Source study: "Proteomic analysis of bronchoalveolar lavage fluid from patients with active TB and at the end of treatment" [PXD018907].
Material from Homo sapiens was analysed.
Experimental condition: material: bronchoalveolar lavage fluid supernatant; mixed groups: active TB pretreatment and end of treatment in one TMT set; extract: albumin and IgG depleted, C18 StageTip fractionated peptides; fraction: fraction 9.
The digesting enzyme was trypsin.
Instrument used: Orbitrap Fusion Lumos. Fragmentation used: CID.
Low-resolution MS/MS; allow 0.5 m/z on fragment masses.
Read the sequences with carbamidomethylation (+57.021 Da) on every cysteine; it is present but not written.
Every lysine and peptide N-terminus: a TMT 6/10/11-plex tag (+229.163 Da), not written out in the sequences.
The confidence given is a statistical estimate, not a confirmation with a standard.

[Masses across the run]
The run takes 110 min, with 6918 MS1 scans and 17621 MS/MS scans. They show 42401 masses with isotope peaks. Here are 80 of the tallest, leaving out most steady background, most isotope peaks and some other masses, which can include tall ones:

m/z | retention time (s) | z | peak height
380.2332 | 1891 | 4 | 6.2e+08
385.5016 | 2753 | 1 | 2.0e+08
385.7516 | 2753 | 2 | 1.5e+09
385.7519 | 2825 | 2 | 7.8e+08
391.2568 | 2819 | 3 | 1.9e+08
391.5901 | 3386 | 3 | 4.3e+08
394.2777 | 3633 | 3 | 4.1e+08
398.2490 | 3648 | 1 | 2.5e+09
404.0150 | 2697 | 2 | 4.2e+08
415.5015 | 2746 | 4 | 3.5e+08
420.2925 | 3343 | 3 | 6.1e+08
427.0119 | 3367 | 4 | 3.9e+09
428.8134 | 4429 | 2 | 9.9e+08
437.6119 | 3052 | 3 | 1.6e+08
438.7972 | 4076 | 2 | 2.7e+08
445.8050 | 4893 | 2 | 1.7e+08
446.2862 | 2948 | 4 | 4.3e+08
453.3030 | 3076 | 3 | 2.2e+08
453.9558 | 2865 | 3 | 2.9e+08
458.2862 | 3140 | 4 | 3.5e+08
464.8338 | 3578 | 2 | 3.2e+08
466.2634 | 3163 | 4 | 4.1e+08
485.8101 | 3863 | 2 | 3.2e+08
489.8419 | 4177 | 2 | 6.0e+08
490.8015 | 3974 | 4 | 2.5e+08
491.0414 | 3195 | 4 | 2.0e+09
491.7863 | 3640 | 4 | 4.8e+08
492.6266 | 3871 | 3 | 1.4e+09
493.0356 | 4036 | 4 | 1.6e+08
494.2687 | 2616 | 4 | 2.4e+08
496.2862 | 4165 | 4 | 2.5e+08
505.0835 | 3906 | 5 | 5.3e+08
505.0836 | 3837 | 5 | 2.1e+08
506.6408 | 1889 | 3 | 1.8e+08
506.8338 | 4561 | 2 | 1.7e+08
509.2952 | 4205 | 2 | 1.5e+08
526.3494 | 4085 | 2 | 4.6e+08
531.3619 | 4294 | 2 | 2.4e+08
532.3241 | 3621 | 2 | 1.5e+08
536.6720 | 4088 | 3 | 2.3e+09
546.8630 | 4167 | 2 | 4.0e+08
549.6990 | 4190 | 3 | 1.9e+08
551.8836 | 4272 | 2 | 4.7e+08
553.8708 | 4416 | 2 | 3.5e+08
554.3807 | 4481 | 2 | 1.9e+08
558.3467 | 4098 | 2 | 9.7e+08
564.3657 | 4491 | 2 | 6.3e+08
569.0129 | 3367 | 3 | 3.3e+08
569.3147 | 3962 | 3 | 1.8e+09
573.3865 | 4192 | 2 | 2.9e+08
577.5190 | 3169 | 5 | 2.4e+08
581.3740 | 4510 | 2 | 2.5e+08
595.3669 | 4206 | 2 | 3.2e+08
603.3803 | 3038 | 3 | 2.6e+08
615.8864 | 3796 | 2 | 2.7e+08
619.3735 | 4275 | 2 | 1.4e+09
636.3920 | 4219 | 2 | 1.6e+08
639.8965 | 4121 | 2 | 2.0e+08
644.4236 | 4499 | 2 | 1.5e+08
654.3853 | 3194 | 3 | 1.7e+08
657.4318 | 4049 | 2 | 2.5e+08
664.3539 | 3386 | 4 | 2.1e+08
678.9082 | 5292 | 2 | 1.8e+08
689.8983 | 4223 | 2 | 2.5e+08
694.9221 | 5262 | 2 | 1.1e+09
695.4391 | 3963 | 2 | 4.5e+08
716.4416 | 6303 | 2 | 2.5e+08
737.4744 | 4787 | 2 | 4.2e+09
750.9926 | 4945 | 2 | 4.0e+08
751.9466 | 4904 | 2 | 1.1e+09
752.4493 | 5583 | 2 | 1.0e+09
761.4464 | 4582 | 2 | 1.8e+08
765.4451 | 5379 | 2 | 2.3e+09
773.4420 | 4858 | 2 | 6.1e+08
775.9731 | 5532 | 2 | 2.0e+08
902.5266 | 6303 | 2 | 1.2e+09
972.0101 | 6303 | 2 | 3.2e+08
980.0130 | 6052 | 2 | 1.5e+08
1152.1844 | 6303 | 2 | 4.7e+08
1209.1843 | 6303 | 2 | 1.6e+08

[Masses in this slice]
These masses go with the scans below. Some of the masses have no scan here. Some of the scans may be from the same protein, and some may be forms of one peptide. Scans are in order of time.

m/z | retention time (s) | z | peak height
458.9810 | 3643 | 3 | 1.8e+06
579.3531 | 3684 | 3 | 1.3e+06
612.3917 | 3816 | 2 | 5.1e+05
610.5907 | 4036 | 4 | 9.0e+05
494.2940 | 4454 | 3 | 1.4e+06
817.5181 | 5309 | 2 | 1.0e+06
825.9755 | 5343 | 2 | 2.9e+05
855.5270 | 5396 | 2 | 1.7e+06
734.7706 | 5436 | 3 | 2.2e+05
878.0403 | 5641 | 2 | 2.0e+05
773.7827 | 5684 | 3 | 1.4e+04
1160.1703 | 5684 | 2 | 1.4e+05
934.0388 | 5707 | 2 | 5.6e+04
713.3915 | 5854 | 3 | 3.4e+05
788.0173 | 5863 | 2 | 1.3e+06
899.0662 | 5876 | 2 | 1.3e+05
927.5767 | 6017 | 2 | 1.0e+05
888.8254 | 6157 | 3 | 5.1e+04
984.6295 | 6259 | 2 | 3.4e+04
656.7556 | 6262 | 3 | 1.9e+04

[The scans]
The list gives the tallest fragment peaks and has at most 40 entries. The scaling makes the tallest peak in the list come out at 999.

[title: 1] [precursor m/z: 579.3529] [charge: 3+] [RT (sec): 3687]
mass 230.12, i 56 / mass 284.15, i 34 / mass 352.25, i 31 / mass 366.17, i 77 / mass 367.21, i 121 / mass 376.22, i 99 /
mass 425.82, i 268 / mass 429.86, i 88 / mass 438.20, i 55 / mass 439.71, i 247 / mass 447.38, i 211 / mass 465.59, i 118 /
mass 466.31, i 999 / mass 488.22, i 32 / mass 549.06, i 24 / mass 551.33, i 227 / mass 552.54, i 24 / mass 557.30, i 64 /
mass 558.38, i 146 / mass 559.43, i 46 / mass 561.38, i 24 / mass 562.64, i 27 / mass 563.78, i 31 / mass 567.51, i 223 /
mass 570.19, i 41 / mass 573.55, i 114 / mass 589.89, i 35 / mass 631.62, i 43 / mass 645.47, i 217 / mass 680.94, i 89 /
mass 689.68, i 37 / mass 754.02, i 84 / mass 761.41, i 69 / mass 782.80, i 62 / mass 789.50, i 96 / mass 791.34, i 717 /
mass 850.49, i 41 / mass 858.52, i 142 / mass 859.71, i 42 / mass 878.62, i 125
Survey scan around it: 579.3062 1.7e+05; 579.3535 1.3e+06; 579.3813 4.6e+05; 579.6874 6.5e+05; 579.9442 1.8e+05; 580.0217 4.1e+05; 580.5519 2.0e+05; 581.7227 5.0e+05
Proposed peptide: KGSFPWQAK
Certainty: 99%
Fragment annotation:
mz,ion
376.22,y1
429.86,y5(2+)
439.71,b4(2+)
447.38,y2
488.22,b5(2+)
557.30,y3-H2O
558.38,y3-NH3
573.55,precursor-H2O(3+)
645.47,b7(2+)
680.94,b8(2+)
761.41,y4
858.52,y5
859.71,y5 13C
878.62,b4

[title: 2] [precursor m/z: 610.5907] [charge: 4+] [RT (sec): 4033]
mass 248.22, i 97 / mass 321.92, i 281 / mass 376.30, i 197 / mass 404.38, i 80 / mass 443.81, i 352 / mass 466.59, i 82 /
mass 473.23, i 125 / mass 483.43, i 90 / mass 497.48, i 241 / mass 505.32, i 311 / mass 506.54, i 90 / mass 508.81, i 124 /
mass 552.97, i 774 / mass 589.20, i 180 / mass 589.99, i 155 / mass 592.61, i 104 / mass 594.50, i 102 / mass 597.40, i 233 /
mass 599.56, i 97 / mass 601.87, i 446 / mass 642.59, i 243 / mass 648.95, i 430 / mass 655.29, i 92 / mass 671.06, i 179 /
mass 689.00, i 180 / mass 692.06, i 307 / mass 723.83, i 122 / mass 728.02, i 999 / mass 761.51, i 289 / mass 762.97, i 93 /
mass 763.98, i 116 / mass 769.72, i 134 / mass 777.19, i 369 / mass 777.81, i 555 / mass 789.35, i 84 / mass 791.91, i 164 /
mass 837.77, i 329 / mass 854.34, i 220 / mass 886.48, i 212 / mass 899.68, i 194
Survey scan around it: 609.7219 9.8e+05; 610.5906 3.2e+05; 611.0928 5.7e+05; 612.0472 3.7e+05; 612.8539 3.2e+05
Proposed peptide: KGYWPSYNVPFHEK
Certainty: 99%
Fragment annotation:
mz,ion
321.92,y3(2+)
376.30,y1
404.38,b3(2+)
443.81,y5(2+)
497.48,b4(2+)
505.32,y2
599.56,y12(3+)
642.59,y3
671.06,b7(2+)
689.00,b13(3+)
723.83,y10(2+)
728.02,b8(2+)
777.81,b9(2+)
789.35,y4
886.48,y5
899.68,b11(2+)

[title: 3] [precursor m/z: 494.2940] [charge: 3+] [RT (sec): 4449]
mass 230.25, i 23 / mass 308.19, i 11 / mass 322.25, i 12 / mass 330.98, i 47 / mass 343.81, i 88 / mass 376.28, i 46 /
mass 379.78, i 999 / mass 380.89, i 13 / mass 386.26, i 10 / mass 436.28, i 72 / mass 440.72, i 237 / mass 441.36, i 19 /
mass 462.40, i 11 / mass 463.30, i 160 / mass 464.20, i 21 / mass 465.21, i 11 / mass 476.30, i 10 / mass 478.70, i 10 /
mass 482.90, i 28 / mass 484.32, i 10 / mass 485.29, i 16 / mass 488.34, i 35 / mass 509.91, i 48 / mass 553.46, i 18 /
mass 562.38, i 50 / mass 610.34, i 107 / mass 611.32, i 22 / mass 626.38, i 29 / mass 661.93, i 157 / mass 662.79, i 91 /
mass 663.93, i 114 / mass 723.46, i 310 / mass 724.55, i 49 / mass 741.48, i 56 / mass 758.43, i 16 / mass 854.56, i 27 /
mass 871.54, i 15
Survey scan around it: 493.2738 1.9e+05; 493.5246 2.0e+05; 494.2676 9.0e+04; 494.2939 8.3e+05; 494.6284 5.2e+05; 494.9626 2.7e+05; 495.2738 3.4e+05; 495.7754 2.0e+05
Proposed peptide: RWADIFSK
Certainty: 99%
Fragment annotation:
mz,ion
376.28,y1
379.78,b4(2+)
436.28,b5(2+)
463.30,y2
464.20,y2 13C
488.34,precursor-H2O(3+)
509.91,b6(2+)
610.34,y3
611.32,y3 13C
626.38,b3-NH3
723.46,y4
724.55,y4 13C
741.48,b4-NH3
758.43,b4
854.56,b5-NH3
871.54,b5

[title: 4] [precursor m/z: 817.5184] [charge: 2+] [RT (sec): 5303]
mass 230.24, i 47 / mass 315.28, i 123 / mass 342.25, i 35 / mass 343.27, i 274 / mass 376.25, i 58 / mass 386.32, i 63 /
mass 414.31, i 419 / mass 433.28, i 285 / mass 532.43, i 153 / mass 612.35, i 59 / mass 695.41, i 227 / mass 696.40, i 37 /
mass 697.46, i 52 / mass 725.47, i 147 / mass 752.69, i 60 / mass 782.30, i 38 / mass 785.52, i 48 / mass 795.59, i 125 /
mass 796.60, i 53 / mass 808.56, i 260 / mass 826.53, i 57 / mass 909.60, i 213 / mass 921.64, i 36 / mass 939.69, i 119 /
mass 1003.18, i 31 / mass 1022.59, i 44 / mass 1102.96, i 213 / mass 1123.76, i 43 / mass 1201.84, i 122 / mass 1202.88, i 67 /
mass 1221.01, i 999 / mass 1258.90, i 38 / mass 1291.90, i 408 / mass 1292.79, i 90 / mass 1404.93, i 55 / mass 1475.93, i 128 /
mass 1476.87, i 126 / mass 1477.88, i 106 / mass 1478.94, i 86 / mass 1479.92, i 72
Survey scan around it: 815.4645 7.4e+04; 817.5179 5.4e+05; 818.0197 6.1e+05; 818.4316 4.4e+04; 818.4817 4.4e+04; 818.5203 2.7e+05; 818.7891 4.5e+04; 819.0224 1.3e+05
Proposed peptide: IAPTLTLYVGK
Certainty: 99%
Fragment annotation:
mz,ion
315.28,a1
343.27,b1
376.25,y1
386.32,a2
414.31,b2
433.28,y2
532.43,y3
612.35,b4
695.41,y4
696.40,y4 13C
697.46,a5
725.47,b5
826.53,b6
909.60,y6
921.64,b7-H2O
939.69,b7
1022.59,y7
1102.96,b8
1123.76,y8
1201.84,b9
1221.01,y9
1258.90,b10
1291.90,y10
1292.79,y10 13C

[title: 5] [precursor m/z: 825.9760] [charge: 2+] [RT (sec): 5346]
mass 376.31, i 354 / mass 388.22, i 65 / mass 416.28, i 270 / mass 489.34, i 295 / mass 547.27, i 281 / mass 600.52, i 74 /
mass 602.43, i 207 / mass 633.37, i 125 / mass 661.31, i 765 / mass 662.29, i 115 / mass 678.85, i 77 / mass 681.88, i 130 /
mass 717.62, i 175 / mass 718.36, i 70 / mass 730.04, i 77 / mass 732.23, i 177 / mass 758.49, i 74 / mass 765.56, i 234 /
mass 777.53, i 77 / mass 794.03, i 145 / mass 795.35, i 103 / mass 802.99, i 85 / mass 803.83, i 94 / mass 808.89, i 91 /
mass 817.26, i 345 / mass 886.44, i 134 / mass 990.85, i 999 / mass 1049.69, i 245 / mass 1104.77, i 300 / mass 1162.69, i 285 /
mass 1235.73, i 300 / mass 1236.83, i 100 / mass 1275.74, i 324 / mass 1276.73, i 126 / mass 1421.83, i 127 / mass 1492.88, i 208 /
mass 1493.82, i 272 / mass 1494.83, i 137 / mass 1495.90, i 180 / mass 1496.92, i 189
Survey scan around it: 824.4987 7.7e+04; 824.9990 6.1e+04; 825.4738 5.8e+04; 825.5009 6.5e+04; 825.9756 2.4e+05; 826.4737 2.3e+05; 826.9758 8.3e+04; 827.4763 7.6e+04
Proposed peptide: WMNPQYLIK
Certainty: 99%
Fragment annotation:
mz,ion
376.31,y1
388.22,a1
416.28,b1
489.34,y2
547.27,b2
602.43,y3
633.37,a3
661.31,b3
662.29,b3 13C
758.49,b4
765.56,y4
817.26,precursor-H2O(2+)
886.44,b5
990.85,y6
1049.69,b6
1104.77,y7
1162.69,b7
1235.73,y8
1236.83,y8 13C
1275.74,b8
1276.73,b8 13C

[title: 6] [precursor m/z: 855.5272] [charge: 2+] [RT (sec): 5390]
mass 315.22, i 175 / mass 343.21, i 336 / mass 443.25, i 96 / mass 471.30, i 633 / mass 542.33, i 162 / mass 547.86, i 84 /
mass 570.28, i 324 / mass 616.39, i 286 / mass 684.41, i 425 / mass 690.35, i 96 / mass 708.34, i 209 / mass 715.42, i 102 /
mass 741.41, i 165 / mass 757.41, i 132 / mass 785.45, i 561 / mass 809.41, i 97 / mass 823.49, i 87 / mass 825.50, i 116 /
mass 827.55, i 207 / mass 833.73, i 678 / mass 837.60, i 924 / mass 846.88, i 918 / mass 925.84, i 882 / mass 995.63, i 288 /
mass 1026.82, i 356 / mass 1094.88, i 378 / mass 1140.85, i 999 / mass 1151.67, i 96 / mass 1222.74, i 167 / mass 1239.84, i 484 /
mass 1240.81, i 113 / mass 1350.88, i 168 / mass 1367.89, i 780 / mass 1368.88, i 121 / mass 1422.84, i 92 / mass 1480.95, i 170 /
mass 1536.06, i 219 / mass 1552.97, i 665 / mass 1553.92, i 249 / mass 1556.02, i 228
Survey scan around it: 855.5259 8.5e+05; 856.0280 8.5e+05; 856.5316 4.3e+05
Proposed peptide: LQVNTPLVGASLLR
Certainty: 99%
Fragment annotation:
mz,ion
315.22,a1
343.21,b1
443.25,a2
471.30,b2
542.33,a3 or y5-NH3
570.28,b3
616.39,y6
684.41,b4
715.42,y7
757.41,a5
785.45,b5
846.88,precursor-H2O(2+)
925.84,y9
995.63,b7
1026.82,y10
1094.88,b8
1140.85,y11
1151.67,b9
1222.74,b10
1239.84,y12
1240.81,y12 13C
1350.88,y13-NH3
1367.89,y13
1368.88,y13 13C
1422.84,b12
1536.06,b13

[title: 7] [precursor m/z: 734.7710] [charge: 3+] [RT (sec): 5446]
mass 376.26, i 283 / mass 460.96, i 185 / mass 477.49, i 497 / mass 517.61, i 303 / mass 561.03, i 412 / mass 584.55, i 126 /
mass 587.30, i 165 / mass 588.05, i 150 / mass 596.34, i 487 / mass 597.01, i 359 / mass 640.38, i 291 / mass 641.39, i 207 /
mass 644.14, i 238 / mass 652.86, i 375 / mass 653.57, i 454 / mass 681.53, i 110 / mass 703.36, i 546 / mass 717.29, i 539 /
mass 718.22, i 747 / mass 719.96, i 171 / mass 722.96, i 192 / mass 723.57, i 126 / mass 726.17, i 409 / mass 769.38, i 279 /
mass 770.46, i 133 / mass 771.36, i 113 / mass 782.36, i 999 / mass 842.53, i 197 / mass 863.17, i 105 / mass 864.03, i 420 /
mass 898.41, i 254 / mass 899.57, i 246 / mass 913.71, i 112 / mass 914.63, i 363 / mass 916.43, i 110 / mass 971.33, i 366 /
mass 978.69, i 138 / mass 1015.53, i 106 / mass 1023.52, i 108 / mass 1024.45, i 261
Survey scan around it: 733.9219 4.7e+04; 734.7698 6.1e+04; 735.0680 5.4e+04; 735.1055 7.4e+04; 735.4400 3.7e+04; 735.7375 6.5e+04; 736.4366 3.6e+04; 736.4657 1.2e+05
Proposed peptide: KVSFLSALEEYTK
Certainty: 99%
Fragment annotation:
mz,ion
376.26,y1
460.96,b4(2+)
477.49,y2
517.61,b5(2+)
561.03,b6(2+)
587.30,b1 or b7-H2O(2+)
596.34,b7(2+)
640.38,y3
644.14,b8-H2O(2+)
652.86,b8(2+)
717.29,b9(2+)
769.38,y4
770.46,y4 13C
782.36,b10(2+)
898.41,y5

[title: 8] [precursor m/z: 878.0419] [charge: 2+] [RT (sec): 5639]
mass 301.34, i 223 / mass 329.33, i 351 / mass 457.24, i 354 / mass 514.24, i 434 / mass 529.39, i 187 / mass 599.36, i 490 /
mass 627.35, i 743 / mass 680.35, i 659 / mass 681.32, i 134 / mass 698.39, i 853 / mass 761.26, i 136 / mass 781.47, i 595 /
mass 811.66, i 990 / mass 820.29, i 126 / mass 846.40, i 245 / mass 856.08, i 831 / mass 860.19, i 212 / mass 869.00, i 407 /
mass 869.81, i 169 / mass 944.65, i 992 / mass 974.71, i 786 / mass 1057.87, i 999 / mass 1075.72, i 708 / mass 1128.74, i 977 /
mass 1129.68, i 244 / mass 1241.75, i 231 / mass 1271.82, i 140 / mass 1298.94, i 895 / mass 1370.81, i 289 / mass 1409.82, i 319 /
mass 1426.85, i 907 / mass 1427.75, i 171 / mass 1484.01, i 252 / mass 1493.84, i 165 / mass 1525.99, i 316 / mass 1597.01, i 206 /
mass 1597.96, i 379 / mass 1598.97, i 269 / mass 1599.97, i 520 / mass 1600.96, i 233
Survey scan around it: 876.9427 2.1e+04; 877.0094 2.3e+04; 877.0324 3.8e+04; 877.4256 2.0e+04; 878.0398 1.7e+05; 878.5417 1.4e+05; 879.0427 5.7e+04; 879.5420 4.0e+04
Proposed peptide: VQGLALYTPVVLPR
Certainty: 99%
Fragment annotation:
mz,ion
301.34,a1
329.33,b1
457.24,b2
514.24,b3
529.39,y9(2+)
627.35,b4
680.35,y6 or b5-H2O
698.39,b5
781.47,y7
811.66,b6
869.00,precursor-H2O(2+)
944.65,y8
974.71,b7
1057.87,y9
1075.72,b8
1128.74,y10
1129.68,y10 13C
1241.75,y11
1271.82,b10
1298.94,y12
1370.81,b11
1426.85,y13
1427.75,y13 13C
1484.01,b12

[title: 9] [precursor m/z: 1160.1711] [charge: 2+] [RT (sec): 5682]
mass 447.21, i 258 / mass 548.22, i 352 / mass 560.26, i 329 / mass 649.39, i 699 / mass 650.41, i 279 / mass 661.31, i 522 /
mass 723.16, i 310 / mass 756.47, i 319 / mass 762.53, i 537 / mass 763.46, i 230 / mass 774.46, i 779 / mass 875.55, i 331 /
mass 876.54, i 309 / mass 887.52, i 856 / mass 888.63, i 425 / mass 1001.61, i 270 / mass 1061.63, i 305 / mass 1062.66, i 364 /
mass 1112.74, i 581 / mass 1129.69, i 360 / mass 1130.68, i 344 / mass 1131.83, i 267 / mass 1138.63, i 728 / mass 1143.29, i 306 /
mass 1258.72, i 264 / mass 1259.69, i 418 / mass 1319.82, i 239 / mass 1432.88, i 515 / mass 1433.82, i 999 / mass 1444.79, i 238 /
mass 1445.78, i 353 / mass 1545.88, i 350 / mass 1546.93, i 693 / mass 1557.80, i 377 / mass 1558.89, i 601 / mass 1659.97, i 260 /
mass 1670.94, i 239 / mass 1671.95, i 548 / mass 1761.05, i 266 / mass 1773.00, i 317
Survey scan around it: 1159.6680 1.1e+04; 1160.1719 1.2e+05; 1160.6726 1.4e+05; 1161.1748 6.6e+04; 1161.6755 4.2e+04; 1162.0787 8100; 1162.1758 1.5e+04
Proposed peptide: TTGATLINEQWLLTTAK
Certainty: 99%
Fragment annotation:
mz,ion
447.21,y2
548.22,y3
560.26,b4
649.39,y4
650.41,y4 13C
661.31,b5
756.47,b6-H2O
762.53,y5
763.46,y5 13C
774.46,b6
875.55,y6
887.52,b7
888.63,b7 13C
1001.61,b8
1061.63,y7
1258.72,b10
1432.88,y10
1444.79,b11
1545.88,y11
1557.80,b12
1670.94,b13

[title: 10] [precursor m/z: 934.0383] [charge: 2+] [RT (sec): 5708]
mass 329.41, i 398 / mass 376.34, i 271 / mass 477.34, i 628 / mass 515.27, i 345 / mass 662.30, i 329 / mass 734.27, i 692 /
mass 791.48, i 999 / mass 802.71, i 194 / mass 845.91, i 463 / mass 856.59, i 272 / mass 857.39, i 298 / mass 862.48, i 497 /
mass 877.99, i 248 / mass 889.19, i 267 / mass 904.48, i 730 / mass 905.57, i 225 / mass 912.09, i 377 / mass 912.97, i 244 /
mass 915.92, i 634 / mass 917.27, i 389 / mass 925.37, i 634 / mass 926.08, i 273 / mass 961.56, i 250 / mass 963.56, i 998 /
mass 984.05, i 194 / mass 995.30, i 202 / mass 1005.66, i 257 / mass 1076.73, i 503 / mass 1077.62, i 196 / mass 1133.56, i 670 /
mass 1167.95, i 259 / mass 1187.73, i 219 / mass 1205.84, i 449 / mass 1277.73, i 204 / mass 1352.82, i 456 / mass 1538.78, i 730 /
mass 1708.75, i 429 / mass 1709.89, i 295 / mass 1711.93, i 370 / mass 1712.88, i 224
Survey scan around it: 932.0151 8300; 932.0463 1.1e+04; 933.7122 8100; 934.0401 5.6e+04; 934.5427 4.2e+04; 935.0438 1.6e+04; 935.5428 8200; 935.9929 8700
Proposed peptide: VWFELTQGSITK
Certainty: 99%
Fragment annotation:
mz,ion
329.41,b1
376.34,y1
477.34,y2
515.27,b2
662.30,b3
734.27,y5
791.48,b4
862.48,y6
904.48,b5
905.57,b5 13C
925.37,precursor-H2O(2+)
963.56,y7
1005.66,b6
1076.73,y8
1077.62,y8 13C
1133.56,b7
1187.73,y9-H2O
1205.84,y9
1277.73,b9
1352.82,y10
1538.78,y11

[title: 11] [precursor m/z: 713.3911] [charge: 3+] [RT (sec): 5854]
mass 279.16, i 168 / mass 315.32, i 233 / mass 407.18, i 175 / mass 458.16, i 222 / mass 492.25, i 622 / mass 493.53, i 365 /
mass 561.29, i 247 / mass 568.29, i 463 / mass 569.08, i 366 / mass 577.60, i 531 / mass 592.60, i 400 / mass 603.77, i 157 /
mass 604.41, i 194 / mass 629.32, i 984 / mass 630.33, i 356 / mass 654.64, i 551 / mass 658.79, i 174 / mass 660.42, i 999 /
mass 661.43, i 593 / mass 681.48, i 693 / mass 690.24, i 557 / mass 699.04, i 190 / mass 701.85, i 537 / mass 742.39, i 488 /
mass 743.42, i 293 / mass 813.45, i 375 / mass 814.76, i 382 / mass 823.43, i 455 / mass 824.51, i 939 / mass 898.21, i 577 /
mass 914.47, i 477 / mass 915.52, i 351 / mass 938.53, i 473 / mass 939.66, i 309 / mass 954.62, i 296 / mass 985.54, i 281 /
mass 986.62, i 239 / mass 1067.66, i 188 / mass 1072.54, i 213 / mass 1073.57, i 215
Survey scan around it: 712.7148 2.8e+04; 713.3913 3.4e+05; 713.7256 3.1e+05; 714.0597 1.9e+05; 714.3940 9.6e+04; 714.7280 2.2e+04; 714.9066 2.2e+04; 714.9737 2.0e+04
Proposed peptide: LFAVYDQSATALHFLGR
Certainty: 99%
Fragment annotation:
mz,ion
315.32,y5(2+) or a1
407.18,y7(2+)
458.16,y8(2+)
492.25,y4
493.53,y9(2+) or y13(3+)
561.29,b3
568.29,b8-H2O(2+)
577.60,b8(2+)
603.77,b9-H2O(2+)
629.32,y5
630.33,y5 13C
658.79,y12(2+)
660.42,b4
699.04,b11(2+)
742.39,y6
743.42,y6 13C
813.45,y7
823.43,b5
914.47,y8
915.52,y8 13C
938.53,b6
939.66,b6 13C
985.54,y9
1072.54,y10

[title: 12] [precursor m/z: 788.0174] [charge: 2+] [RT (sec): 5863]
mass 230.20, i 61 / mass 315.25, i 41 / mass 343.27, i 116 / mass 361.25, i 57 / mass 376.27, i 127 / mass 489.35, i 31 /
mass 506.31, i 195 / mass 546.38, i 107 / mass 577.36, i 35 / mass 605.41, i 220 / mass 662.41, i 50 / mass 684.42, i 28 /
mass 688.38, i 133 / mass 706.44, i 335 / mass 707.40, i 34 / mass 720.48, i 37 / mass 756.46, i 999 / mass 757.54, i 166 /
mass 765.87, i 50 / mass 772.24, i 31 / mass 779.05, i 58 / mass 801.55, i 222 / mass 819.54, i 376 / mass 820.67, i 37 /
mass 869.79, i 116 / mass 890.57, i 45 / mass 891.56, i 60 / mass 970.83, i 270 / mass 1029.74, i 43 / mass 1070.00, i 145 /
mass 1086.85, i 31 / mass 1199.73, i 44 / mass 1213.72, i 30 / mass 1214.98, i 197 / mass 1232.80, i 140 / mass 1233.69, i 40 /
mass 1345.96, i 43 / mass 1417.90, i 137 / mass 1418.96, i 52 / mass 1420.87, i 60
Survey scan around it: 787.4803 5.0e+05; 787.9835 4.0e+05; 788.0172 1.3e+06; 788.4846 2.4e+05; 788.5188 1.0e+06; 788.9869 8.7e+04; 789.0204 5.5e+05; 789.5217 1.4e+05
Proposed peptide: LYVTIPLGIK
Certainty: 99%
Fragment annotation:
mz,ion
315.25,a1
343.27,b1
376.27,y1
489.35,y2
506.31,b2
546.38,y3
577.36,a3
605.41,b3
688.38,b4-H2O
706.44,b4
707.40,b4 13C
756.46,y5
757.54,y5 13C
779.05,precursor-H2O(2+)
801.55,b5-H2O
819.54,b5
820.67,b5 13C
869.79,y6
970.83,y7
1029.74,b7
1086.85,b8
1199.73,b9
1232.80,y9
1233.69,y9 13C

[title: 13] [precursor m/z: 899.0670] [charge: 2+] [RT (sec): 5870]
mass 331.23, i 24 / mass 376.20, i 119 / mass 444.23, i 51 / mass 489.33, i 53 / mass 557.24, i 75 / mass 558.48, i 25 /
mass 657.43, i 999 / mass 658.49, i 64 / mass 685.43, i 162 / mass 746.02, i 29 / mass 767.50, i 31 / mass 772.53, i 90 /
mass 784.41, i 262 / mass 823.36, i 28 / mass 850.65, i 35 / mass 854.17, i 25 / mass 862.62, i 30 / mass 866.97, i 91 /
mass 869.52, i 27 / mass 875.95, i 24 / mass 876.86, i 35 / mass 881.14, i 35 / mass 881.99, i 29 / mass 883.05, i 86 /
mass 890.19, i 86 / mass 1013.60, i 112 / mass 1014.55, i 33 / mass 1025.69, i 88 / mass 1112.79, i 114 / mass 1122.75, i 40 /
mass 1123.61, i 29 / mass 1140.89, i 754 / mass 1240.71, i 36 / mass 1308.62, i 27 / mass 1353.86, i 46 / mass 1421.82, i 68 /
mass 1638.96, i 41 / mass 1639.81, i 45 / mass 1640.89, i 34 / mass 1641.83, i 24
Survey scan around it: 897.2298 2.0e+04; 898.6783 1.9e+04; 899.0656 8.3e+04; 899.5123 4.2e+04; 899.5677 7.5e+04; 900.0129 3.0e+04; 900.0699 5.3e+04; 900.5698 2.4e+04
Proposed peptide: TLLQVLQDPALK
Certainty: 99%
Fragment annotation:
mz,ion
331.23,b1
376.20,y1
444.23,b2
489.33,y2
557.24,b3
657.43,y4
658.49,y4 13C
685.43,b4
767.50,b5-NH3
772.53,y5
784.41,b5
869.52,a6
890.19,precursor-H2O(2+)
1013.60,y7
1014.55,y7 13C
1025.69,b7
1112.79,y8
1122.75,b8-H2O
1140.89,b8
1240.71,y9
1308.62,b10
1353.86,y10
1421.82,b11

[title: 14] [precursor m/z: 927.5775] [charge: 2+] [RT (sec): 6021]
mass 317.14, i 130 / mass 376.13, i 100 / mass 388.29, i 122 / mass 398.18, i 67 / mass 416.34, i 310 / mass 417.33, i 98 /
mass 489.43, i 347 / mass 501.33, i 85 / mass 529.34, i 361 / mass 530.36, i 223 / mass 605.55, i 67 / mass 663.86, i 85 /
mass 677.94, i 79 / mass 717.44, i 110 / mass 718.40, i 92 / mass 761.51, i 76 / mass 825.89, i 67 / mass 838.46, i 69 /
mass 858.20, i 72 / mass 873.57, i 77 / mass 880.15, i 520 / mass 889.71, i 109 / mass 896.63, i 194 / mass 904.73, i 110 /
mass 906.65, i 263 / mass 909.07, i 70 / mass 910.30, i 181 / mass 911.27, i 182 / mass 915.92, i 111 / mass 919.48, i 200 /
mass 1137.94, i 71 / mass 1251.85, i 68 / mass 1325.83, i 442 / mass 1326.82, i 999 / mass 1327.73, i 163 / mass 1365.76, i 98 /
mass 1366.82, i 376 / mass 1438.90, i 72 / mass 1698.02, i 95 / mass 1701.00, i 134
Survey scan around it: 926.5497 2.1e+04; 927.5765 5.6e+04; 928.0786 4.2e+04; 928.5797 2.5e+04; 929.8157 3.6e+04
Proposed peptide: SVIPGLNNIIDIK
Certainty: 99%
Fragment annotation:
mz,ion
317.14,b1
376.13,y1
388.29,a2
398.18,b2-H2O
416.34,b2
417.33,b2 13C
489.43,y2
501.33,a3
529.34,b3
663.86,y10(2+)
717.44,y4
910.30,b7
919.48,precursor-NH3(2+)
1137.94,b9
1325.83,y10
1365.76,b11
1438.90,y11

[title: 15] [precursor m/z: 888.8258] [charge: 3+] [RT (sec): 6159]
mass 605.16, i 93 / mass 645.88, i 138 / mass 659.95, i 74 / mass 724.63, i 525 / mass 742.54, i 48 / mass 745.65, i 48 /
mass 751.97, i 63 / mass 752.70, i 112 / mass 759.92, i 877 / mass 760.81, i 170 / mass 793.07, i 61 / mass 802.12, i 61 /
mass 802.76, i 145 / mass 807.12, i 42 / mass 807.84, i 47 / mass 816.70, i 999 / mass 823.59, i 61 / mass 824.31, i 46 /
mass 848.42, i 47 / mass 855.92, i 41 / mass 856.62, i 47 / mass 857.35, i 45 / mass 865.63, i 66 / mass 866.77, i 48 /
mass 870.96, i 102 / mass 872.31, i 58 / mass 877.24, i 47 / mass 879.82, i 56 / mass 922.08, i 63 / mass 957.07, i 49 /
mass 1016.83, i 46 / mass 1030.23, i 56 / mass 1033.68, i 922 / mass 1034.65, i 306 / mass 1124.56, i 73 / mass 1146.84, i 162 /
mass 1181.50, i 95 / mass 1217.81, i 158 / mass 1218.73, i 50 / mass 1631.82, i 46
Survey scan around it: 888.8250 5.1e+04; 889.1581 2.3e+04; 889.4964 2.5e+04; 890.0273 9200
Proposed peptide: none found

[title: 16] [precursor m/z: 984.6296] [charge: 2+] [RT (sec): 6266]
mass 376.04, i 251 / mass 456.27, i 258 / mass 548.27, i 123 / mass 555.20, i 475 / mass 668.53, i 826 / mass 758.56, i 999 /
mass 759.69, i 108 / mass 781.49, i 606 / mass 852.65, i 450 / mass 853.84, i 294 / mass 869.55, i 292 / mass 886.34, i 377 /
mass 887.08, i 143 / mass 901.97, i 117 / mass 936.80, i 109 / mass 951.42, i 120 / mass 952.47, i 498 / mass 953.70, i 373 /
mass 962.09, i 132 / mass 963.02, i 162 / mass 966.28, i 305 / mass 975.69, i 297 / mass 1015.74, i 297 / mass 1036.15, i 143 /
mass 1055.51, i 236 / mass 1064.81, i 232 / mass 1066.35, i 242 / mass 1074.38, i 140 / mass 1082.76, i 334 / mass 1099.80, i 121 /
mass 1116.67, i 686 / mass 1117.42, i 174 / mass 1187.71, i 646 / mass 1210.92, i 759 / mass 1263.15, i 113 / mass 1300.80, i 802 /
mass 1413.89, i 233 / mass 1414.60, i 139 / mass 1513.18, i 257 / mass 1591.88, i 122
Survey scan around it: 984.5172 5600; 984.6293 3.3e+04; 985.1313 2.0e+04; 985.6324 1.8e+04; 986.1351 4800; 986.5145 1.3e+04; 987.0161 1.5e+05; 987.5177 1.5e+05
Proposed peptide: LLVILATEQPLTAK
Certainty: 99%
Fragment annotation:
mz,ion
456.27,b2
548.27,y3
668.53,b4
758.56,y5
759.69,y5 13C
781.49,b5
852.65,b6
853.84,b6 13C
869.55,y6-NH3
975.69,precursor-H2O(2+)
1015.74,y7
1064.81,b8-H2O
1082.76,b8
1116.67,y8
1187.71,y9
1210.92,b9
1300.80,y10
1413.89,y11

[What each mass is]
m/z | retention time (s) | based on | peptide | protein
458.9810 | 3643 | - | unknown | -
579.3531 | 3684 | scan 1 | KGSFPWQAK | HP (or a close relative)
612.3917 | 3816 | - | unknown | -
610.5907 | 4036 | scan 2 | KGYWPSYNVPFHEK | PLBD1
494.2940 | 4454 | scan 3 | RWADIFSK | PLBD1
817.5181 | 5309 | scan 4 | IAPTLTLYVGK | HP (or a close relative)
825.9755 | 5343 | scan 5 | WMNPQYLIK | CAPN2
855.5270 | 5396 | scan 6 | LQVNTPLVGASLLR | BPIFA1
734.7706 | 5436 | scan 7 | KVSFLSALEEYTK | APOA1
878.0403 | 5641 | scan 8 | VQGLALYTPVVLPR | AGT
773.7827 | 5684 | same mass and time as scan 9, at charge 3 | TTGATLINEQWLLTTAK | HP (or a close relative)
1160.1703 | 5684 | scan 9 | TTGATLINEQWLLTTAK | HP (or a close relative)
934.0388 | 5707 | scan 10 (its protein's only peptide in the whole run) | VWFELTQGSITK | MMRN2 (rests on one peptide)
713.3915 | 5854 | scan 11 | LFAVYDQSATALHFLGR | AGT
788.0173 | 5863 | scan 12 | LYVTIPLGIK | BPIFA1
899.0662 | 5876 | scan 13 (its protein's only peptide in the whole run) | TLLQVLQDPALK | THEMIS2 (rests on one peptide)
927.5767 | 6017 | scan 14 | SVIPGLNNIIDIK | BPIFA1
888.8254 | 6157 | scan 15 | unknown | -
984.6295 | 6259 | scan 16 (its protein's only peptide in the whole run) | LLVILATEQPLTAK | SIL1 (rests on one peptide)
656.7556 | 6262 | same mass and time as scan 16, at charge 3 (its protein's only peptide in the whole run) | LLVILATEQPLTAK | SIL1 (rests on one peptide)

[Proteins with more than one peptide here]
- Scans 1, 4 and 9: 3 peptides of Haptoglobin (HP, P00738). These scans cover residues 170-178, 186-202 and 217-227 of its 406 residues. Each could also come from a close relative.
- Scans 2 and 3: 2 peptides of Phospholipase B-like 1 (PLBD1, Q6P4A8). These scans cover residues 338-345 and 395-408 of its 553 residues.
- Scans 6, 12 and 14: 3 peptides of BPI fold-containing family A member 1 (BPIFA1, Q9NP55). These scans cover residues 97-109 and 129-152 of its 256 residues.
- Scans 8 and 11: 2 peptides of Angiotensinogen (AGT, P01019). These scans cover residues 215-228 and 452-468 of its 476 residues.